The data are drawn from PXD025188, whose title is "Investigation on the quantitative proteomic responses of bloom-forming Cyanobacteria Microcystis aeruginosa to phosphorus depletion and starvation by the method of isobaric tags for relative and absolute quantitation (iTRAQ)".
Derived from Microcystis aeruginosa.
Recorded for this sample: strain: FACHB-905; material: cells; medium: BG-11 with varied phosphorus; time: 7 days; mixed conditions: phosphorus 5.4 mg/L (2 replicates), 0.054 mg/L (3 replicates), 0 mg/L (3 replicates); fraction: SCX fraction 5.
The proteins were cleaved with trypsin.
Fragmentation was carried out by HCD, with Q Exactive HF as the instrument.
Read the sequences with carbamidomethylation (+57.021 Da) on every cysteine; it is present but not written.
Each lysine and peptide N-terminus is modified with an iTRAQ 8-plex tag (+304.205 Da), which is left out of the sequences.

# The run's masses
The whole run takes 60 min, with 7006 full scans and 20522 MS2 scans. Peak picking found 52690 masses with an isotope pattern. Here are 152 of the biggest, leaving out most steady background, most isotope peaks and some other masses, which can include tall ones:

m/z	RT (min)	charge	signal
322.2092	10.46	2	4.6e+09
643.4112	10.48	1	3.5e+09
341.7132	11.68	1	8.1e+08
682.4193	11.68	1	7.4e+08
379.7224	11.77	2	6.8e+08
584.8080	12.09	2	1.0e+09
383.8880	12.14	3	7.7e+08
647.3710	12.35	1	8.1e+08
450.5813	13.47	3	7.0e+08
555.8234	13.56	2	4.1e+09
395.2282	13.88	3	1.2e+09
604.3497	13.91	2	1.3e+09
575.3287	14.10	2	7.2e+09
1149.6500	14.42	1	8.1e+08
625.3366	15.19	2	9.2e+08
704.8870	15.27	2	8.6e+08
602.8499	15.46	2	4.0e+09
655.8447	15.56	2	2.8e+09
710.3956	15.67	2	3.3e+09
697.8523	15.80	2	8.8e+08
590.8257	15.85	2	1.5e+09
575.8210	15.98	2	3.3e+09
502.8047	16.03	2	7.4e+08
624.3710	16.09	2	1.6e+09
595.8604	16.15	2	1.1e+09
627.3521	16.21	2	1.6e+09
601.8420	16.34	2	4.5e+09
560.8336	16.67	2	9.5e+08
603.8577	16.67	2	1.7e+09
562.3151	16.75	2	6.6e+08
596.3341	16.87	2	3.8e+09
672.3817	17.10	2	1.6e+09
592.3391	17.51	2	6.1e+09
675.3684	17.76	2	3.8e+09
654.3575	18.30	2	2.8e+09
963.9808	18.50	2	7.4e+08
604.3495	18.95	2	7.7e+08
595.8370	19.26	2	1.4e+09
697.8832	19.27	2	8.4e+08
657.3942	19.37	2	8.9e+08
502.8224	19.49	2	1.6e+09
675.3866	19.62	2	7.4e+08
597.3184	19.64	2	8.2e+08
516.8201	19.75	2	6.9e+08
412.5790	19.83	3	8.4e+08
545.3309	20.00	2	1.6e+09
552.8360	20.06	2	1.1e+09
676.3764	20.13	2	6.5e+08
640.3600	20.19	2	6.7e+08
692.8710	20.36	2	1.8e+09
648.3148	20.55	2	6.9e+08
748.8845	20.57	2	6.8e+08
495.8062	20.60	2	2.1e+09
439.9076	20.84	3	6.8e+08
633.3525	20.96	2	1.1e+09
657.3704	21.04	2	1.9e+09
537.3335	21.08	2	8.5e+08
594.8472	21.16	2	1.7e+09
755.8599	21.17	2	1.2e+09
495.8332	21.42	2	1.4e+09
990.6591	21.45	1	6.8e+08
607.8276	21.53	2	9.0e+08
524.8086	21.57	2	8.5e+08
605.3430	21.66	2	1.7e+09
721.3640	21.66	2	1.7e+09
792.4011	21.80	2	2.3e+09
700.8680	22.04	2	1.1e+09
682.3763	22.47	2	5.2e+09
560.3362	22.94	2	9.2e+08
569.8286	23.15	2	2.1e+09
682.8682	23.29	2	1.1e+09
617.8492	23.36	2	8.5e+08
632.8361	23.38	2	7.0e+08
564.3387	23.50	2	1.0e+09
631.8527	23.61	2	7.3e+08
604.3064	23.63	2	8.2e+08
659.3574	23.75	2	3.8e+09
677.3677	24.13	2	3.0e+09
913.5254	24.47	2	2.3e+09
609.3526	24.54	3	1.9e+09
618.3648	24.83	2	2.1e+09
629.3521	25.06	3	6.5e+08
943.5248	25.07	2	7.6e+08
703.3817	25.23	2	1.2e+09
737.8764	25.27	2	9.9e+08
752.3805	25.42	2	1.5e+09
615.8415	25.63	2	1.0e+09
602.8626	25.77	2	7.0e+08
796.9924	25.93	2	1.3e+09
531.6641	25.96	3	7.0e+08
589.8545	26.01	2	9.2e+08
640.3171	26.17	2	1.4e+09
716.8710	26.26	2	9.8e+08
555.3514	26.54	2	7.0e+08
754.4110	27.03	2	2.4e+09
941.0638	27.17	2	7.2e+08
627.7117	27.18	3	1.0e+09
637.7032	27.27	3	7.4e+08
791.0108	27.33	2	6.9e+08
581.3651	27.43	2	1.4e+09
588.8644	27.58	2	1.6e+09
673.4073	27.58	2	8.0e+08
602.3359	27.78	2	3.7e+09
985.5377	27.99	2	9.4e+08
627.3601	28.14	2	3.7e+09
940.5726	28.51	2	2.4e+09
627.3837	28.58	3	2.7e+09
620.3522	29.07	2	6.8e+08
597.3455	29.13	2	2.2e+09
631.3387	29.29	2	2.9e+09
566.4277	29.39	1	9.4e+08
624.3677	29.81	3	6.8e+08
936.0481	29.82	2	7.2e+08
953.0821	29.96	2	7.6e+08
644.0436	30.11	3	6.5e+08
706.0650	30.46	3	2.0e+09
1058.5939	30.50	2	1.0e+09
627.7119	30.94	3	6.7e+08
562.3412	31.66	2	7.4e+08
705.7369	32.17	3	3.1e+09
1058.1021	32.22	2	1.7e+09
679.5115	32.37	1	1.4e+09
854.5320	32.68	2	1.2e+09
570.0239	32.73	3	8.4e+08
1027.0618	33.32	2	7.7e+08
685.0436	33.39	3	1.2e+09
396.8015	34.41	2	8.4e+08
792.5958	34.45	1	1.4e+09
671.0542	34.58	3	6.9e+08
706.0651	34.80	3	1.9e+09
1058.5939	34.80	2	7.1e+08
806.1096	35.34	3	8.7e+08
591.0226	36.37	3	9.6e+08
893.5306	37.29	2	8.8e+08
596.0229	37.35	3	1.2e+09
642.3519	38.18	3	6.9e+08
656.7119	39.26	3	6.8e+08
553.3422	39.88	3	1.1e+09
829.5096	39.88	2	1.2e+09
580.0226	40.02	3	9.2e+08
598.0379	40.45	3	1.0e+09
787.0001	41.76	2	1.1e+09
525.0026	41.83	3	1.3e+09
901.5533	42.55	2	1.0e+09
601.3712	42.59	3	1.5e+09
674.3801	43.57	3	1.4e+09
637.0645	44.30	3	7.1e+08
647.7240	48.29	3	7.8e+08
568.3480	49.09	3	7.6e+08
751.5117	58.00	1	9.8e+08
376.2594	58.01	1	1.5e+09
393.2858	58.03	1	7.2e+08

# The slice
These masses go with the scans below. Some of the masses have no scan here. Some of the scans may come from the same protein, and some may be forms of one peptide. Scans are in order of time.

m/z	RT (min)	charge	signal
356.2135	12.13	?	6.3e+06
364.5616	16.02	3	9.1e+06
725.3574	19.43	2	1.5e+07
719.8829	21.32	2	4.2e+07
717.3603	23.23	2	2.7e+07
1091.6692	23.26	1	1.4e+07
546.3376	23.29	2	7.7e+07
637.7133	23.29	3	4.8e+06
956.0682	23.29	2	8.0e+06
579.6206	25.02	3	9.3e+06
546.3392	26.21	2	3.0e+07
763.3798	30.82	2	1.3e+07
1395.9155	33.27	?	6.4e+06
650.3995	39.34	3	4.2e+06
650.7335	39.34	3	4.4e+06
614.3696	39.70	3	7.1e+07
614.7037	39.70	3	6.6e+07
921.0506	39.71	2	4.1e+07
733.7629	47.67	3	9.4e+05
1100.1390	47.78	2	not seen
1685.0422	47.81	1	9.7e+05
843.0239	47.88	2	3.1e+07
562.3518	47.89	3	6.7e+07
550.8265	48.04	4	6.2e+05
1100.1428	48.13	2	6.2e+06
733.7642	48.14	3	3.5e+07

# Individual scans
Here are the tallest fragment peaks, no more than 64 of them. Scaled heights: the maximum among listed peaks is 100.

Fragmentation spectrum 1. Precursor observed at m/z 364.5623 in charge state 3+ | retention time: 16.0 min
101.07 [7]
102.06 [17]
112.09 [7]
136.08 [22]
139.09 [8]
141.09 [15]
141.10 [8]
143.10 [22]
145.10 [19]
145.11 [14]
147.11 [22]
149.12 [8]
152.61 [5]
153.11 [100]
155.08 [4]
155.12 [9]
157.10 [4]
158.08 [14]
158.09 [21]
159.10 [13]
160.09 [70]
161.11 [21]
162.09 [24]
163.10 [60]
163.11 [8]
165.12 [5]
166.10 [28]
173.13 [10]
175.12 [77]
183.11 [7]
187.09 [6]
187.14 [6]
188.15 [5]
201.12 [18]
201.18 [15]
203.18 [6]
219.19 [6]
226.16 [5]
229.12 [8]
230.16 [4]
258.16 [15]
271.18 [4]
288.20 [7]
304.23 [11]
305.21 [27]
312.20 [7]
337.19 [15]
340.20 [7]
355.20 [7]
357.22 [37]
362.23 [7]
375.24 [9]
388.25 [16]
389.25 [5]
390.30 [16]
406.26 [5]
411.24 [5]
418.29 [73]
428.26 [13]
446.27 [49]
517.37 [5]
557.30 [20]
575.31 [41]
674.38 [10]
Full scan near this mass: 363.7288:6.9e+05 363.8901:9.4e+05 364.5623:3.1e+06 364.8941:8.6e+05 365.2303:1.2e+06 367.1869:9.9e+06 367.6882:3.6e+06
Call: IVEASLR [0.99]
Protein: oligopeptidase A (MAE_12310, B0JT09)
Annotation:
mz,ion
102.06,immonium E
112.09,immonium R-NH3
158.09,y1-NH3
175.12,y1
271.18,y2-NH3
288.20,y2
357.22,y3-H2O
375.24,y3
390.30,a1
418.29,b1
428.26,y4-H2O
446.27,y4
517.37,b2
557.30,y5-H2O
575.31,y5
674.38,y6

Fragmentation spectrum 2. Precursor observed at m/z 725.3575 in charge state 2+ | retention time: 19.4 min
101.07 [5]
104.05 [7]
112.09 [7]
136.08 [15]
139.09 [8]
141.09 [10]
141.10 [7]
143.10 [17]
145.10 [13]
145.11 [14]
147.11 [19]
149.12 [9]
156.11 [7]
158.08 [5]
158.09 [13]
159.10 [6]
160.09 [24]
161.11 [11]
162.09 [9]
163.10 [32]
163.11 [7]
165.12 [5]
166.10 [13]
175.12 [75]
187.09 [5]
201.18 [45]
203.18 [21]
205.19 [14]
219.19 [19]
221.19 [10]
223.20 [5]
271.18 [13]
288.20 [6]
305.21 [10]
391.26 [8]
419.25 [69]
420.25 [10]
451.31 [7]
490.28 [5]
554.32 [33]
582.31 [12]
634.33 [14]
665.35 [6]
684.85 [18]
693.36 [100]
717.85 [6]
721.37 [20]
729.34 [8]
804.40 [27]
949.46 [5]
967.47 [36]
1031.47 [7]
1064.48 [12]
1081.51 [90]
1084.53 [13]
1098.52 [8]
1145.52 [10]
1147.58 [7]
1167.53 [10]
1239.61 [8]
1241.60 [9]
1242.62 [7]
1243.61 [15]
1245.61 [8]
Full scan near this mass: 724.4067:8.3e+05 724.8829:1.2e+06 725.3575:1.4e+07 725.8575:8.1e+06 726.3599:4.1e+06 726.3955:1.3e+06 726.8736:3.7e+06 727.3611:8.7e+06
Call: NYM[Oxidation]SGSAMLR [0.99]
Protein: oligopeptidase A (MAE_12310, B0JT09)
Annotation:
mz,ion
104.05,immonium M
112.09,immonium R-NH3
136.08,immonium Y
158.09,y1-NH3
175.12,y1
271.18,y2-NH3
288.20,y2
391.26,a1
419.25,b1
490.28,y4
554.32,a2
582.31,b2
634.33,y6
665.35,b3-CH4SO
693.36,precursor-CH4SO^2+
721.37,y7
804.40,y8-CH4SO
967.47,y9-CH4SO
1031.47,b7
1098.52,b8-CH4SO

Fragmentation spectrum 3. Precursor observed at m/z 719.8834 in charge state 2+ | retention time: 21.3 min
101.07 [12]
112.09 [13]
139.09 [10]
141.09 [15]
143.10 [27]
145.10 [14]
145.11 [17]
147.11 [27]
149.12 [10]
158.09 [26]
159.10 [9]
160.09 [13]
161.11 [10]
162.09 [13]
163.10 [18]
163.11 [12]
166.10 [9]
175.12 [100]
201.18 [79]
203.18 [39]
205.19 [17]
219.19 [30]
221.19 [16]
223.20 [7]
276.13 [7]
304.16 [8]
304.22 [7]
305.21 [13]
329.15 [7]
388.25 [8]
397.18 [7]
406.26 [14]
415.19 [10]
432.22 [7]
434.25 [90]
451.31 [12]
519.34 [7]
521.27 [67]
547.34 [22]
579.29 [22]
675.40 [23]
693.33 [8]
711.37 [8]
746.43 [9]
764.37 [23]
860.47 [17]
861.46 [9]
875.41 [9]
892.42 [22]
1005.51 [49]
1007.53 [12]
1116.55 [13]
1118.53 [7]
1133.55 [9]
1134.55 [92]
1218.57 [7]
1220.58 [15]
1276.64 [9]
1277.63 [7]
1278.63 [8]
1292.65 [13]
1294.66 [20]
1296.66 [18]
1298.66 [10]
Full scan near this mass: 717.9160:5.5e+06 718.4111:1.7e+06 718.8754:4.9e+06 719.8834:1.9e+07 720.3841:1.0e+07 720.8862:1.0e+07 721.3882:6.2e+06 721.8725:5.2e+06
Call: ELQANFQER [0.99]
Protein: Cytochrome C oxidase (MAE_09640, B0JRN6)
Annotation:
mz,ion
101.07,immonium Q
112.09,immonium R-NH3
158.09,y1-NH3
175.12,y1
304.16,y2
305.21,tag ion
406.26,a1
415.19,y3-NH3
432.22,y3
434.25,b1
519.34,a2
547.34,b2
579.29,y4
675.40,b3
693.33,y5
711.37,precursor-NH3^2+
746.43,b4
764.37,y6
860.47,b5
875.41,y7-NH3
892.42,y7
1005.51,y8

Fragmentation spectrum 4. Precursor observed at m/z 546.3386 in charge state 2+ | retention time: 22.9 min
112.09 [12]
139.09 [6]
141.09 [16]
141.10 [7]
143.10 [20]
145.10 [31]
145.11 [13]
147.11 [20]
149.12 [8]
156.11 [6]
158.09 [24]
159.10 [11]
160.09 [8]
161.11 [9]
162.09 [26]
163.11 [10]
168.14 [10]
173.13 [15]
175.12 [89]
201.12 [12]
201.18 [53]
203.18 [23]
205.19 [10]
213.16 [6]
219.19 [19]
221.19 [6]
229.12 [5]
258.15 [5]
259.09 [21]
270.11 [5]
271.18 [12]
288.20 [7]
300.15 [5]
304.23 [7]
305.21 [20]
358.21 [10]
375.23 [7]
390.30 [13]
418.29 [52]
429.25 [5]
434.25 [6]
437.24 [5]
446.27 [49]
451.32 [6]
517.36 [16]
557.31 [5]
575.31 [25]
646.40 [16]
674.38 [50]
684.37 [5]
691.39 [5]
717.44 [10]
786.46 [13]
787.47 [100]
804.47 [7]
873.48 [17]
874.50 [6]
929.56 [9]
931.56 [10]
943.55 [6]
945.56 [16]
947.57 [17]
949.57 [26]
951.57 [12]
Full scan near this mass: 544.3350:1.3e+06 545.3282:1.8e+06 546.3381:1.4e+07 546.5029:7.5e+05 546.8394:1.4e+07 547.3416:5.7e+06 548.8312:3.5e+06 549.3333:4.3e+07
Same neutral mass as scan 1, in a different charge state, but 7 min later. Shared peaks include that scan's b1, b2, y1, y2, y3, y4, y5 and y6.
Call: IVEASLR [0.99]
Protein: oligopeptidase A (MAE_12310, B0JT09)
Annotation:
mz,ion
112.09,immonium R-NH3
158.09,y1-NH3
175.12,y1
271.18,y2-NH3
288.20,y2
300.15,VEA internal
358.21,y3-NH3
375.23,y3
390.30,a1
418.29,b1
429.25,y4-NH3
446.27,y4
517.36,b2
557.31,y5-H2O
575.31,y5
646.40,b3
674.38,y6
717.44,b4
786.46,b5-H2O
804.47,b5

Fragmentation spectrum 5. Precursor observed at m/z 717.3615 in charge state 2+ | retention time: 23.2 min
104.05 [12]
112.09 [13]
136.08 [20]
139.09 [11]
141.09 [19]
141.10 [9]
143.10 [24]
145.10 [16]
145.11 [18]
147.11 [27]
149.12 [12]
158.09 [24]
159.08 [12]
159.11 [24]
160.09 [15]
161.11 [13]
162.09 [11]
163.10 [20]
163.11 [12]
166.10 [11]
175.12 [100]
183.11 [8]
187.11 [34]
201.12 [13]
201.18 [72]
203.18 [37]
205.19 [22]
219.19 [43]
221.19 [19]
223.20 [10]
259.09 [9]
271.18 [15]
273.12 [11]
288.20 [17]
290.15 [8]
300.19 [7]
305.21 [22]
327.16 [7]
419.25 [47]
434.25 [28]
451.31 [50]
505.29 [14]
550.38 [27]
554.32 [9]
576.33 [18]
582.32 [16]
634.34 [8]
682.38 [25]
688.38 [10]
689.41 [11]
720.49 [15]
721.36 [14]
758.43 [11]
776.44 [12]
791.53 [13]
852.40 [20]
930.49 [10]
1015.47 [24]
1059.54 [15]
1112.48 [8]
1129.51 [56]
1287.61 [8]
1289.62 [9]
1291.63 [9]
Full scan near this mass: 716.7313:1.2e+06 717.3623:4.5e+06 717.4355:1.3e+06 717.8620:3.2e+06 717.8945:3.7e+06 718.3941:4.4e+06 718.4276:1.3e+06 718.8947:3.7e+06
Relative to scan 2, the neutral mass is about 15.99 Da lighter. Recurring here: scan 2's b1, b2, y1, y2, y6 and y7. Moved by the same mass: scan 2's b7 to 1015.47.
Call: NYMSGSAMLR [0.99]
Protein: oligopeptidase A (MAE_12310, B0JT09)
Annotation:
mz,ion
104.05,immonium M
112.09,immonium R-NH3
136.08,immonium Y
158.09,y1-NH3
175.12,y1
271.18,y2-NH3
288.20,y2
305.21,tag ion
419.25,b1
554.32,a2
582.32,b2
634.34,y6
721.36,y7
852.40,y8
1015.47,b7
1129.51,b8-NH3

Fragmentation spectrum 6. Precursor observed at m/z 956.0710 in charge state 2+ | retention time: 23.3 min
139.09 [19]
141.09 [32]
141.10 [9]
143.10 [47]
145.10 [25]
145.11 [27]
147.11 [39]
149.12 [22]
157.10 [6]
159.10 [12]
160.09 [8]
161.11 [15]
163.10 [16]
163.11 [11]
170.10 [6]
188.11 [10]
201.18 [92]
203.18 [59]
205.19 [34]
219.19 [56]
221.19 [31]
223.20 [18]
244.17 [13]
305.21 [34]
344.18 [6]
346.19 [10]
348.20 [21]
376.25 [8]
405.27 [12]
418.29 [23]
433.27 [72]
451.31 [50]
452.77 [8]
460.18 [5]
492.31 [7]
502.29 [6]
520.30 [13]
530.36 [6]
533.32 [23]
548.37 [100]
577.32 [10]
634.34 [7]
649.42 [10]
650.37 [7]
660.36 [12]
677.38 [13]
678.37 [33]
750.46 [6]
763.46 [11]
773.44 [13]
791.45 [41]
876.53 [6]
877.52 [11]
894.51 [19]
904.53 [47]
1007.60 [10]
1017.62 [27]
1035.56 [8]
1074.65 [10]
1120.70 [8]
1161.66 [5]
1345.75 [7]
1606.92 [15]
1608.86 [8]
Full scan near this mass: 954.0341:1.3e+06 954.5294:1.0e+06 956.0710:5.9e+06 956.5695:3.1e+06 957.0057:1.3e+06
Call: QSGTILLGSTTPK [0.99]
Protein: Histidinol dehydrogenase (hisD, B0JVF7)
Annotation:
mz,ion
305.21,tag ion
405.27,a1
433.27,b1
451.31,y1
492.31,a2
502.29,b2-H2O
520.30,b2
530.36,y2-H2O
548.37,y2
577.32,b3
649.42,y3
660.36,b4-H2O
678.37,b4
750.46,y4
763.46,a5
773.44,b5-H2O
791.45,b5
894.51,y6
904.53,b6
1007.60,y7
1017.62,b7
1074.65,b8
1161.66,b9
1345.75,b11-H2O

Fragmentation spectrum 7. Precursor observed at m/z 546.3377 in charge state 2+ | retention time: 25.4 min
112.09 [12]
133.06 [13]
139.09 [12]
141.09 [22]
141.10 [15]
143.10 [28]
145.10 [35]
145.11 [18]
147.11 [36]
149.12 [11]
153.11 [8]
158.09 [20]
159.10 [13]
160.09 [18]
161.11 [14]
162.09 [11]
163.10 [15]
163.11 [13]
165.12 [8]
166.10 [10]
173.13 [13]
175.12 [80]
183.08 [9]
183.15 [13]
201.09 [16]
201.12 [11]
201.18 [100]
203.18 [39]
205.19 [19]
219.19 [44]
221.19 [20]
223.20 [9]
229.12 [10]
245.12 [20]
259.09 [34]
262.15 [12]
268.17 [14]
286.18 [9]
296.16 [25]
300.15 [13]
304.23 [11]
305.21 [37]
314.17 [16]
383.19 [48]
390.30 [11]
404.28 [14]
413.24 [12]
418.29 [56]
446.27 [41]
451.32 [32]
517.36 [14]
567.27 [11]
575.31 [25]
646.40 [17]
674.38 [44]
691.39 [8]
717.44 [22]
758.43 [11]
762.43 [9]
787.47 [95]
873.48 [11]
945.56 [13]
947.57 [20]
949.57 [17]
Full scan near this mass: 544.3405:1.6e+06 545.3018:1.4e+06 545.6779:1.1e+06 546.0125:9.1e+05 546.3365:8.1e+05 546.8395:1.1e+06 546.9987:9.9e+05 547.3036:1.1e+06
The same precursor as scan 4, but 3 min later. The peaks in common include that scan's b1, b2, b3, b4, y1, y4, y5 and y6.
Call: IVEASLR [0.95]
Protein: oligopeptidase A (MAE_12310, B0JT09)
Annotation:
mz,ion
112.09,immonium R-NH3
158.09,y1-NH3
175.12,y1
300.15,VEA internal
305.21,tag ion
390.30,a1
418.29,b1
446.27,y4
517.36,b2
575.31,y5
646.40,b3
674.38,y6
717.44,b4

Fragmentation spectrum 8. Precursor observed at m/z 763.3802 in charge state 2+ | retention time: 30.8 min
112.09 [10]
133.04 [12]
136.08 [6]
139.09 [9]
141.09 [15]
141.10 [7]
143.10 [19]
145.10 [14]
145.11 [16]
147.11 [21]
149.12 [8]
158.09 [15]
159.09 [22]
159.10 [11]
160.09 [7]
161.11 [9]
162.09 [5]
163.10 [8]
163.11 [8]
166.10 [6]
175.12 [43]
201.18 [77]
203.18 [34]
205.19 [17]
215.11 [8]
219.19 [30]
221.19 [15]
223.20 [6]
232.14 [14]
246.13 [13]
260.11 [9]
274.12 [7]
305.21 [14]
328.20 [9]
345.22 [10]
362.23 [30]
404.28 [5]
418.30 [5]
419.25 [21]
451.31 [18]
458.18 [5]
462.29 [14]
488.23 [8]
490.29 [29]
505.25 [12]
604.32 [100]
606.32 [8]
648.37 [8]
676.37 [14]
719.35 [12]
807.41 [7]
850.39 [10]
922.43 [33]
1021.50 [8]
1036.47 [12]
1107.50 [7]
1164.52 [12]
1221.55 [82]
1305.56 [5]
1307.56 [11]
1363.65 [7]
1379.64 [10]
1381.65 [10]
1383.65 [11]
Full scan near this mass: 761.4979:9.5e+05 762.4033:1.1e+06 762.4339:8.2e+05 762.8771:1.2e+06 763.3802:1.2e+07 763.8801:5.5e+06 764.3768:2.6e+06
Call: GGAWMDVCIGR [0.99]
Protein: oligopeptidase A (MAE_12310, B0JT09)
Annotation:
mz,ion
112.09,immonium R-NH3
133.04,immonium C(cam)
158.09,y1-NH3
159.09,immonium W
175.12,y1
215.11,y2-NH3
232.14,y2
246.13,CI-CO internal
260.11,VC internal
274.12,CI internal
328.20,y3-NH3
345.22,y3
362.23,b1
419.25,b2
462.29,a3
488.23,y4-NH3
490.29,b3
505.25,y4
604.32,y5
648.37,a4
676.37,b4
719.35,y6
807.41,b5
850.39,y7
922.43,b6
1021.50,b7
1036.47,y8
1107.50,y9
1164.52,y10

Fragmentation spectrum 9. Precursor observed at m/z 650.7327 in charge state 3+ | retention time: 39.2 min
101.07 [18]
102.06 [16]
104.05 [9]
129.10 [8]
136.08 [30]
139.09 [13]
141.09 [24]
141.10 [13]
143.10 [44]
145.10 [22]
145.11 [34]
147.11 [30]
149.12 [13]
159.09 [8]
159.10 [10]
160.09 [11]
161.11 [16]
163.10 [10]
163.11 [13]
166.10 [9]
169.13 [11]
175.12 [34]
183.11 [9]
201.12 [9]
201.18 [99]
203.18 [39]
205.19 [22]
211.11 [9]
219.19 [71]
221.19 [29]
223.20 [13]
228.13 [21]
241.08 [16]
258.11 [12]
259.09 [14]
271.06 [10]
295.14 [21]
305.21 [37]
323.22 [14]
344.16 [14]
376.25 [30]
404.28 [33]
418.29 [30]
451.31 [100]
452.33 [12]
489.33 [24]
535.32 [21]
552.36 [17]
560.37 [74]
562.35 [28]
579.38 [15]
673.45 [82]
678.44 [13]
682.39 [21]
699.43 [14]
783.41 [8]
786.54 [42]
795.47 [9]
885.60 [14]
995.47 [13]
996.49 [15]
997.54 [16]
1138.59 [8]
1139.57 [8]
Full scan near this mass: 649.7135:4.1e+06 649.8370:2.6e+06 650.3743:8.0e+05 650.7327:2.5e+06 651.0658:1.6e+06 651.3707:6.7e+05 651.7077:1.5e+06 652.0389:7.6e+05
Call: ALALIVQEEVQK isolated at M+1 [0.98]
Protein: Histidinol dehydrogenase (hisD, B0JVF7)
Annotation:
mz,ion
101.07,immonium Q
102.06,immonium E
305.21,tag ion
376.25,b1
451.31,y1
489.33,b2
560.37,b3
562.35,y2-NH3
579.38,y2
673.45,b4
678.44,y3
786.54,b5
885.60,b6

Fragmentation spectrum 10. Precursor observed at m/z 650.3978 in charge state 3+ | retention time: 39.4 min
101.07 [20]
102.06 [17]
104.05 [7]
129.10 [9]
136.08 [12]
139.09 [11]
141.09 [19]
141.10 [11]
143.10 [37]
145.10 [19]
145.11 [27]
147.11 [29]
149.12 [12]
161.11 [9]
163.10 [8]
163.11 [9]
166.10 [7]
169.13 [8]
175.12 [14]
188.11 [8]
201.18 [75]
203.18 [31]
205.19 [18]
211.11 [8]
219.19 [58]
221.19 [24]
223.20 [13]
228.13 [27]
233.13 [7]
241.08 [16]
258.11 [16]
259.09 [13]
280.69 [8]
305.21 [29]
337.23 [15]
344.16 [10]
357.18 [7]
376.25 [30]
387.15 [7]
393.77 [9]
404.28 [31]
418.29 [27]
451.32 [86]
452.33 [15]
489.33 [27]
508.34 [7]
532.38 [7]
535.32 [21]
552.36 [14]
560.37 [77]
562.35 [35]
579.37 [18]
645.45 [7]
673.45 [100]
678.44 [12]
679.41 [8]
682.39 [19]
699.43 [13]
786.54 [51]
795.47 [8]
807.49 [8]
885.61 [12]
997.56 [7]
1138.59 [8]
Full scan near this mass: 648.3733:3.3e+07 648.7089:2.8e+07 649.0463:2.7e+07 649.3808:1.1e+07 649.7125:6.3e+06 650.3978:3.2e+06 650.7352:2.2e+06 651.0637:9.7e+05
Call: ALALIVQEEVQK [0.99]
Protein: Histidinol dehydrogenase (hisD, B0JVF7)
Annotation:
mz,ion
101.07,immonium Q
102.06,immonium E
305.21,tag ion
357.18,VQE internal
376.25,b1
387.15,QEE internal
451.32,y1
489.33,b2
532.38,a3
560.37,b3
562.35,y2-NH3
579.37,y2
645.45,a4
673.45,b4
678.44,y3
786.54,b5
807.49,y4
885.61,b6

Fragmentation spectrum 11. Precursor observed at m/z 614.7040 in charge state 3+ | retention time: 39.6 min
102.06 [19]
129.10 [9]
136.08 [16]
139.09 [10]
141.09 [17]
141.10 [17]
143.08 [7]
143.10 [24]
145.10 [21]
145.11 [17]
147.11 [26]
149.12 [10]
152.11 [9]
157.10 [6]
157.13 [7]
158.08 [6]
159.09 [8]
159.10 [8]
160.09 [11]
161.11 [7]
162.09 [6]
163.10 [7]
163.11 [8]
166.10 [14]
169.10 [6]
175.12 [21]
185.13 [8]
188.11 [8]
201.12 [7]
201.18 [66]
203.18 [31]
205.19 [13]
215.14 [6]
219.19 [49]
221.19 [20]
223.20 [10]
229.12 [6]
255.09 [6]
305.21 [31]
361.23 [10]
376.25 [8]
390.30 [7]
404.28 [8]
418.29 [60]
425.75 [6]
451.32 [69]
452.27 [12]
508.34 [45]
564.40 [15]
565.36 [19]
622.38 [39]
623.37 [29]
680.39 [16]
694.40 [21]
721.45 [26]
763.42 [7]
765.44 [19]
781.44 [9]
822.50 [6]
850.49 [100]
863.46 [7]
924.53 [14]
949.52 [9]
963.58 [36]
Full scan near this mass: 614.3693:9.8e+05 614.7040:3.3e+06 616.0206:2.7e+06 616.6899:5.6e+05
Call: IFGVEIIAADGK isolated at M+1 [0.99]
Protein: oligopeptidase A (MAE_12310, B0JT09)
Annotation:
mz,ion
102.06,immonium E
129.10,GV-CO internal
157.10,GV internal
157.13,IA-CO internal
185.13,IA internal
229.12,VE internal
305.21,tag ion
390.30,a1
418.29,b1
451.32,y1
508.34,y2
565.36,b2
622.38,b3
623.37,y3
694.40,y4
721.45,b4
765.44,y5
822.50,a5
850.49,b5
963.58,b6

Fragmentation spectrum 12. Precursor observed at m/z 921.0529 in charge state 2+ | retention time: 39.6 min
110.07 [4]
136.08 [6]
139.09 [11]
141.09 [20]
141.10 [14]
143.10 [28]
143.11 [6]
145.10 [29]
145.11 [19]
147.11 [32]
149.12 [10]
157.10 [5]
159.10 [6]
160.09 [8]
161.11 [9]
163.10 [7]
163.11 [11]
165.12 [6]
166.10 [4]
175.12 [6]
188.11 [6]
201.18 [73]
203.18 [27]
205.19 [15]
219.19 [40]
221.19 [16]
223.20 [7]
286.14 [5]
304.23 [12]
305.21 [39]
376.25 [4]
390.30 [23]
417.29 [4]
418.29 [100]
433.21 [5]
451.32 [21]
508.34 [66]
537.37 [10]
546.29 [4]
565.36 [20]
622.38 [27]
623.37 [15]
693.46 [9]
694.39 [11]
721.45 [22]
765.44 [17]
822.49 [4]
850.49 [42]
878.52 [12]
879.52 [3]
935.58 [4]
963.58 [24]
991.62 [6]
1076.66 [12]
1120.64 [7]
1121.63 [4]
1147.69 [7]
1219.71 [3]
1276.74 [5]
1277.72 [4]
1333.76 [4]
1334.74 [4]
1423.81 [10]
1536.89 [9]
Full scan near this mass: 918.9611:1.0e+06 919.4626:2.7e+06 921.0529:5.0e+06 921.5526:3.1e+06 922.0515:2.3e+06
Call: IFGVEIIAADGK [0.99]
Protein: oligopeptidase A (MAE_12310, B0JT09)
Annotation:
mz,ion
157.10,GV internal
286.14,GVE internal
305.21,tag ion
390.30,a1
418.29,b1
433.21,FGVE internal
451.32,y1
508.34,y2
537.37,a2
565.36,b2
622.38,b3
623.37,y3
693.46,a4
694.39,y4
721.45,b4
765.44,y5
822.49,a5
850.49,b5
878.52,y6
963.58,b6
1076.66,b7
1120.64,y8
1147.69,b8
1219.71,y9
1276.74,y10
1333.76,b10
1423.81,y11

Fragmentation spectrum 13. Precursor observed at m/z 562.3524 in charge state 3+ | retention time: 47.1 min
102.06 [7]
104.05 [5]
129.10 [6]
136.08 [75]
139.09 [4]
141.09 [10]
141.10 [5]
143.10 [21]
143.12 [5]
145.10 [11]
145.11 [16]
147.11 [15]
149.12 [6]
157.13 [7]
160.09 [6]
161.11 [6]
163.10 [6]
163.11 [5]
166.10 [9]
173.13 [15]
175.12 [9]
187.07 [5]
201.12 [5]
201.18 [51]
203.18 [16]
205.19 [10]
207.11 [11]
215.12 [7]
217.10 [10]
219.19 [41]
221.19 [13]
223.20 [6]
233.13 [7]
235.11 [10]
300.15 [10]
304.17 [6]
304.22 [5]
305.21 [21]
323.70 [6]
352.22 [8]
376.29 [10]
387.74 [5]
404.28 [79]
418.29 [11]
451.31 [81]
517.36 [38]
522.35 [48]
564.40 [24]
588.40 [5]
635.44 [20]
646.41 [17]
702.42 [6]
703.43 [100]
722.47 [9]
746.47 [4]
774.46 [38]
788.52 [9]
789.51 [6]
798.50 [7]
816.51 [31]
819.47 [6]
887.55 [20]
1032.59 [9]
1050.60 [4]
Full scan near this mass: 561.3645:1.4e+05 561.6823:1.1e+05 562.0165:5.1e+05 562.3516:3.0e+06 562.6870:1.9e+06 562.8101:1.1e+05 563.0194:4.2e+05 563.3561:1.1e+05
Call: VLEGIFSLAK [0.99]
Protein: oligopeptidase A (MAE_12310, B0JT09)
Annotation:
mz,ion
102.06,immonium E
173.13,SL-CO internal
187.07,EG internal
201.12,SL internal
207.11,FS-CO internal
217.10,FS-H2O internal
235.11,FS internal
300.15,LEG internal
305.21,tag ion
376.29,a1
404.28,b1
451.31,y1
517.36,b2
522.35,y2
635.44,y3
646.41,b3
703.43,b4
722.47,y4
788.52,a5
798.50,b5-H2O
816.51,b5
1032.59,b7-H2O
1050.60,b7

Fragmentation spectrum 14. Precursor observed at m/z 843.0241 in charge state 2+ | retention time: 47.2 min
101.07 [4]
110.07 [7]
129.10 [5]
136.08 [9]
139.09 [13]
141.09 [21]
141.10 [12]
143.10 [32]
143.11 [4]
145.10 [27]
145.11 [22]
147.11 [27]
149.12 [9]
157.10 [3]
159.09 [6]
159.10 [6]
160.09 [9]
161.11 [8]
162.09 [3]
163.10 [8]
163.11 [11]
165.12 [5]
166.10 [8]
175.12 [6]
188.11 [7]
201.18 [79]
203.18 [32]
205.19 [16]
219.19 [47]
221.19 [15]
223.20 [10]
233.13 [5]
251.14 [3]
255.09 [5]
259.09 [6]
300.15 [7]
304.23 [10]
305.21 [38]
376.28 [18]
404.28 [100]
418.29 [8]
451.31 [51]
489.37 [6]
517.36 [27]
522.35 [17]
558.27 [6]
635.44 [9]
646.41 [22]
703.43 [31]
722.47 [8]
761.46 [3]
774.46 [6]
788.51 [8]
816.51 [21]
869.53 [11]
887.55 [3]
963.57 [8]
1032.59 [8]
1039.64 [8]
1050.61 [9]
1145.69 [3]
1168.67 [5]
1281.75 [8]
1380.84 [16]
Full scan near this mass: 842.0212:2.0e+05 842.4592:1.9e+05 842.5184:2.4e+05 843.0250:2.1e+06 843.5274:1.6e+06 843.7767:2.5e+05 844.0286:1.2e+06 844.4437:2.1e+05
Same neutral mass as scan 13, in a different charge state and at about the same time. Shared peaks include scan 13's b3, b4, b5, b7, y1, y2, y3 and y4.
Call: VLEGIFSLAK [0.99]
Protein: oligopeptidase A (MAE_12310, B0JT09)
Annotation:
mz,ion
300.15,LEG internal
305.21,tag ion
376.28,a1
404.28,b1
451.31,y1
489.37,a2
517.36,b2
522.35,y2
635.44,y3
646.41,b3
703.43,b4
722.47,y4
788.51,a5
816.51,b5
869.53,y5
963.57,b6
1032.59,b7-H2O
1039.64,y7
1050.61,b7
1145.69,b8-H2O
1168.67,y8
1281.75,y9

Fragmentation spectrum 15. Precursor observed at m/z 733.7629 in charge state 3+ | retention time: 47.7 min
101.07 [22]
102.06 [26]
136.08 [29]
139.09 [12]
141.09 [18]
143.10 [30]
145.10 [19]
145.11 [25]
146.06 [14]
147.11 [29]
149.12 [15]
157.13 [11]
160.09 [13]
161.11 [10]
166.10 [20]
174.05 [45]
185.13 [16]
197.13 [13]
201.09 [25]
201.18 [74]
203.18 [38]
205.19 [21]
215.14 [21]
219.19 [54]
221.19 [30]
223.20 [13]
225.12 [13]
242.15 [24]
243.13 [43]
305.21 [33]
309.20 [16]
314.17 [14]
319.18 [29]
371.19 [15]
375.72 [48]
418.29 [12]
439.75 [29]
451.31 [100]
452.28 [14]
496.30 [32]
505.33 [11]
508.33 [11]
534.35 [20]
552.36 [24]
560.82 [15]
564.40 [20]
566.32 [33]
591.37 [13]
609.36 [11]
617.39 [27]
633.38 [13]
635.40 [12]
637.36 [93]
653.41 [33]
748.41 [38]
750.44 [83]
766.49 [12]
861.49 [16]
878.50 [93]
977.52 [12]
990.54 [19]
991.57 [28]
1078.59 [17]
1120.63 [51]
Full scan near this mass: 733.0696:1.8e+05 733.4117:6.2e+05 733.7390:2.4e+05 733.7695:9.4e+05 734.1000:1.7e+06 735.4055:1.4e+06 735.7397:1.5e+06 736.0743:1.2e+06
Call: FNAIQLELAEITTK [0.99]
Protein: oligopeptidase A (MAE_12310, B0JT09)
Annotation:
mz,ion
101.07,immonium Q
102.06,immonium E
305.21,tag ion
314.17,ELA internal
371.19,QLE internal
439.75,y5-NH3^2+
451.31,y1
452.28,b1
534.35,y2-H2O
552.36,y2
566.32,b2
609.36,a3
635.40,y3-H2O
637.36,b3
653.41,y3
750.44,b4
766.49,y4
878.50,b5
991.57,b6
1120.63,b7

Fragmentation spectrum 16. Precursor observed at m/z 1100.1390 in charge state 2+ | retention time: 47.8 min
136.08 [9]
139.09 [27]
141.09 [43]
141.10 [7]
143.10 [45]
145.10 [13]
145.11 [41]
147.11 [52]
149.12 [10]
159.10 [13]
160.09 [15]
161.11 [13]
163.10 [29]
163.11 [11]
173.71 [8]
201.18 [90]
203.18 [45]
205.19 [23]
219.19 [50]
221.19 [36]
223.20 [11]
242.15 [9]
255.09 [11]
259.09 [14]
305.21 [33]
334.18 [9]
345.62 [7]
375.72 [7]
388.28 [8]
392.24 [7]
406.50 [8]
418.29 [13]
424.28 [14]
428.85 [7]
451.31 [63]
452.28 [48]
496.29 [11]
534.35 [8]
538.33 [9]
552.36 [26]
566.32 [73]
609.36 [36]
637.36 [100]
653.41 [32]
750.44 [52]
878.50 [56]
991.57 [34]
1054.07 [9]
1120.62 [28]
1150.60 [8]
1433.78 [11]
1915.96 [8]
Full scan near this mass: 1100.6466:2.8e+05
The same neutral mass as scan 15, in a different charge state and at about the same time. Recurring here: that scan's b3, b4, b5, b6, b7, y1, y2 and y3.
Call: FNAIQLELAEITTK [0.99]
Protein: oligopeptidase A (MAE_12310, B0JT09)
Annotation:
mz,ion
305.21,tag ion
424.28,a1
451.31,y1
452.28,b1
534.35,y2-H2O
538.33,a2
552.36,y2
566.32,b2
609.36,a3
637.36,b3
653.41,y3
750.44,b4
878.50,b5
991.57,b6
1120.62,b7
1433.78,b10

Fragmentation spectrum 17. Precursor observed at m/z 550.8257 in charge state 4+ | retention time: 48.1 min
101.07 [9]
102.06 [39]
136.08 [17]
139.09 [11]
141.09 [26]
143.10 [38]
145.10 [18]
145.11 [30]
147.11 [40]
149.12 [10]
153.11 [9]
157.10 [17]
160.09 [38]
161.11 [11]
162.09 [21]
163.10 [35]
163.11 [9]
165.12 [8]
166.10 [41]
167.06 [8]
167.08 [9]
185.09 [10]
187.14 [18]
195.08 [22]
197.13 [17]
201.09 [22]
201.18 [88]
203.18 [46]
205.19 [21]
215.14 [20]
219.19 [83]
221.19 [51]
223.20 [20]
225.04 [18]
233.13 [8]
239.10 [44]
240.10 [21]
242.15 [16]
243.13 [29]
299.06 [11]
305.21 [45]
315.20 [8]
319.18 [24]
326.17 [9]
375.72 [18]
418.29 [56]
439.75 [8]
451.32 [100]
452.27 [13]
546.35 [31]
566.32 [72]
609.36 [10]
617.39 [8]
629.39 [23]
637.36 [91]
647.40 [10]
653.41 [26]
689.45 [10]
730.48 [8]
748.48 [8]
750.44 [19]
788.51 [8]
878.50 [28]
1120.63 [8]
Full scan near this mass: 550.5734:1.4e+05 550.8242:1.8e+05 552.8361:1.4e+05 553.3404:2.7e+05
Call: FNAIQLELAEITTK isolated at M+1 [0.99]
Protein: oligopeptidase A (MAE_12310, B0JT09)
Annotation:
mz,ion
101.07,immonium Q
102.06,immonium E
439.75,y5-NH3^2+
451.32,y1
566.32,b2
609.36,a3
637.36,b3
653.41,y3
748.48,y4-H2O
750.44,b4
878.50,b5
1120.63,b7

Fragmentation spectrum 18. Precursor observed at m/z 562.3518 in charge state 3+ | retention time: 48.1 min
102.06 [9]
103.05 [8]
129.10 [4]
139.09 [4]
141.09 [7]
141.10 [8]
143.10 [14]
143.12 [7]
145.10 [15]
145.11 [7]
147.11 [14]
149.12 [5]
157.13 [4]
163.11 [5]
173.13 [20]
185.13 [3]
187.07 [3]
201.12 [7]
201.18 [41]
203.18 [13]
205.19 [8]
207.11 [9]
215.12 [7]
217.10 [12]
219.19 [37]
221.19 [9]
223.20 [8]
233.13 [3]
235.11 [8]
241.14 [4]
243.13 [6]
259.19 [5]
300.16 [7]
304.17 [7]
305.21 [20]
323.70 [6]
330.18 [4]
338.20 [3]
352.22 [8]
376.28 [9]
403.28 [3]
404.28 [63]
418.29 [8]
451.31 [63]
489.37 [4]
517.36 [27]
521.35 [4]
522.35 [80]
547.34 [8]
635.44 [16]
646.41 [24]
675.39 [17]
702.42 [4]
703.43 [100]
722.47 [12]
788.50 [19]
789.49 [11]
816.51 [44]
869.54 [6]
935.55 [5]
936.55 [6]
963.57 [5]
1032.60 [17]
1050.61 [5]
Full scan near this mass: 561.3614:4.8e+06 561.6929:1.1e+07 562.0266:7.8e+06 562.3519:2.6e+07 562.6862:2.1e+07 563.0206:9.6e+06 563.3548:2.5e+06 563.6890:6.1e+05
The same neutral mass as scan 14, at another charge. Shared peaks include that scan's b5, b6, b7, y1, y2, y3, y4 and y5.
Call: VLEGIFSLAK [0.99]
Protein: oligopeptidase A (MAE_12310, B0JT09)
Annotation:
mz,ion
102.06,immonium E
157.13,LA-CO internal
173.13,SL-CO internal
185.13,LA internal
187.07,EG internal
201.12,SL internal
207.11,FS-CO internal
217.10,FS-H2O internal
235.11,FS internal
243.13,LE internal
300.16,LEG internal
305.21,tag ion
376.28,a1
404.28,b1
451.31,y1
489.37,a2
517.36,b2
522.35,y2
635.44,y3
646.41,b3
703.43,b4
722.47,y4
816.51,b5
869.54,y5
963.57,b6
1032.60,b7-H2O
1050.61,b7

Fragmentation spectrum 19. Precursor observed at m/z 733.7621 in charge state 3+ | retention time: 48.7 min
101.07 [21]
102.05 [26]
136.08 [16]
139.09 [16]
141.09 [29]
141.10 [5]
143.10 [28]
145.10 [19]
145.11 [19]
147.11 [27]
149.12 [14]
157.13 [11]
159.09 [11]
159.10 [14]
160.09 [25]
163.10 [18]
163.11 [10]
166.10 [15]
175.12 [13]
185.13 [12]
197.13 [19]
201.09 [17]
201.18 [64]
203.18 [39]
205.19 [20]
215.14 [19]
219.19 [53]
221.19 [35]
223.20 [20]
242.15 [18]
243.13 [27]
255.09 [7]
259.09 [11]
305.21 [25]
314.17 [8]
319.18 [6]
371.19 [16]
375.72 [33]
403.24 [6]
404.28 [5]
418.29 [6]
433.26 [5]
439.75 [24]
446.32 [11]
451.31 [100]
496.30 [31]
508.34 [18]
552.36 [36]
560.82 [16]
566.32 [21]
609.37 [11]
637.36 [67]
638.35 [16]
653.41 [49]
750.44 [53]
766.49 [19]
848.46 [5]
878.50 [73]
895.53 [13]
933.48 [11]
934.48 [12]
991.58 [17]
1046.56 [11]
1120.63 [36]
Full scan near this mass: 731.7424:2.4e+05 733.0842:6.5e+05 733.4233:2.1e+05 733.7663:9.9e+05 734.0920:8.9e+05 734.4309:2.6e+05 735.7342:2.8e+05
Same neutral mass as scan 16, in a different charge state. Recurring here: that scan's b3, b4, b5, b6, b7, y1, y2 and y3.
Call: FNAIQLELAEITTK [0.99]
Protein: oligopeptidase A (MAE_12310, B0JT09)
Annotation:
mz,ion
101.07,immonium Q
102.05,immonium E
305.21,tag ion
314.17,ELA internal
371.19,QLE internal
439.75,y5-NH3^2+
451.31,y1
552.36,y2
566.32,b2
609.37,a3
637.36,b3
653.41,y3
750.44,b4
766.49,y4
878.50,b5
895.53,y5
991.58,b6
1120.63,b7

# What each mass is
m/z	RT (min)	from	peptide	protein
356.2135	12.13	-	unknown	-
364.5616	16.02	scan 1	IVEASLR	oligopeptidase A (B0JT09)
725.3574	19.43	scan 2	NYM[Oxidation]SGSAMLR	oligopeptidase A (B0JT09)
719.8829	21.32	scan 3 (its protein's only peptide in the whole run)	ELQANFQER	Cytochrome C oxidase (B0JRN6) (rests on one peptide)
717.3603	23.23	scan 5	NYMSGSAMLR	oligopeptidase A (B0JT09)
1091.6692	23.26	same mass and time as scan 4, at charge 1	IVEASLR	oligopeptidase A (B0JT09)
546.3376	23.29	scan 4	IVEASLR	oligopeptidase A (B0JT09)
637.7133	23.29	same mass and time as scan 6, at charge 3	QSGTILLGSTTPK	hisD
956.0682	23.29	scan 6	QSGTILLGSTTPK	hisD
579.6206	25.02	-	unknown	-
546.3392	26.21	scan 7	IVEASLR	oligopeptidase A (B0JT09)
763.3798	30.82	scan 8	GGAWMDVCIGR	oligopeptidase A (B0JT09)
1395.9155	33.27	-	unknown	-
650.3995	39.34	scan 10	ALALIVQEEVQK	hisD
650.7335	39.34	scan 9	ALALIVQEEVQK isolated at M+1	hisD
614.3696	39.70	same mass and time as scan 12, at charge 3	IFGVEIIAADGK	oligopeptidase A (B0JT09)
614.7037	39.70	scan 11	IFGVEIIAADGK isolated at M+1	oligopeptidase A (B0JT09)
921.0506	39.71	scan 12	IFGVEIIAADGK	oligopeptidase A (B0JT09)
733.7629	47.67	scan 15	FNAIQLELAEITTK	oligopeptidase A (B0JT09)
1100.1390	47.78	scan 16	FNAIQLELAEITTK	oligopeptidase A (B0JT09)
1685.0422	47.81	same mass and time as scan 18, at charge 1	VLEGIFSLAK	oligopeptidase A (B0JT09)
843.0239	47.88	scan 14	VLEGIFSLAK	oligopeptidase A (B0JT09)
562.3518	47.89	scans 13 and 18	VLEGIFSLAK	oligopeptidase A (B0JT09)
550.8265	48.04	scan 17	FNAIQLELAEITTK isolated at M+1	oligopeptidase A (B0JT09)
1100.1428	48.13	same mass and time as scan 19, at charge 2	FNAIQLELAEITTK	oligopeptidase A (B0JT09)
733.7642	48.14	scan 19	FNAIQLELAEITTK	oligopeptidase A (B0JT09)

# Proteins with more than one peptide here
- Scans 1, 2, 4, 5, 7, 8, 11, 12, 13, 14, 15, 16, 17, 18 and 19: 6 peptides of oligopeptidase A (MAE_12310, B0JT09). These scans cover residues 131-137, 154-167, 362-371, 373-384, 421-431 and 542-551 of its 683 residues.
- Scans 6, 9 and 10: 2 peptides of Histidinol dehydrogenase (hisD, B0JVF7). These scans cover residues 277-288 and 346-358 of its 418 residues.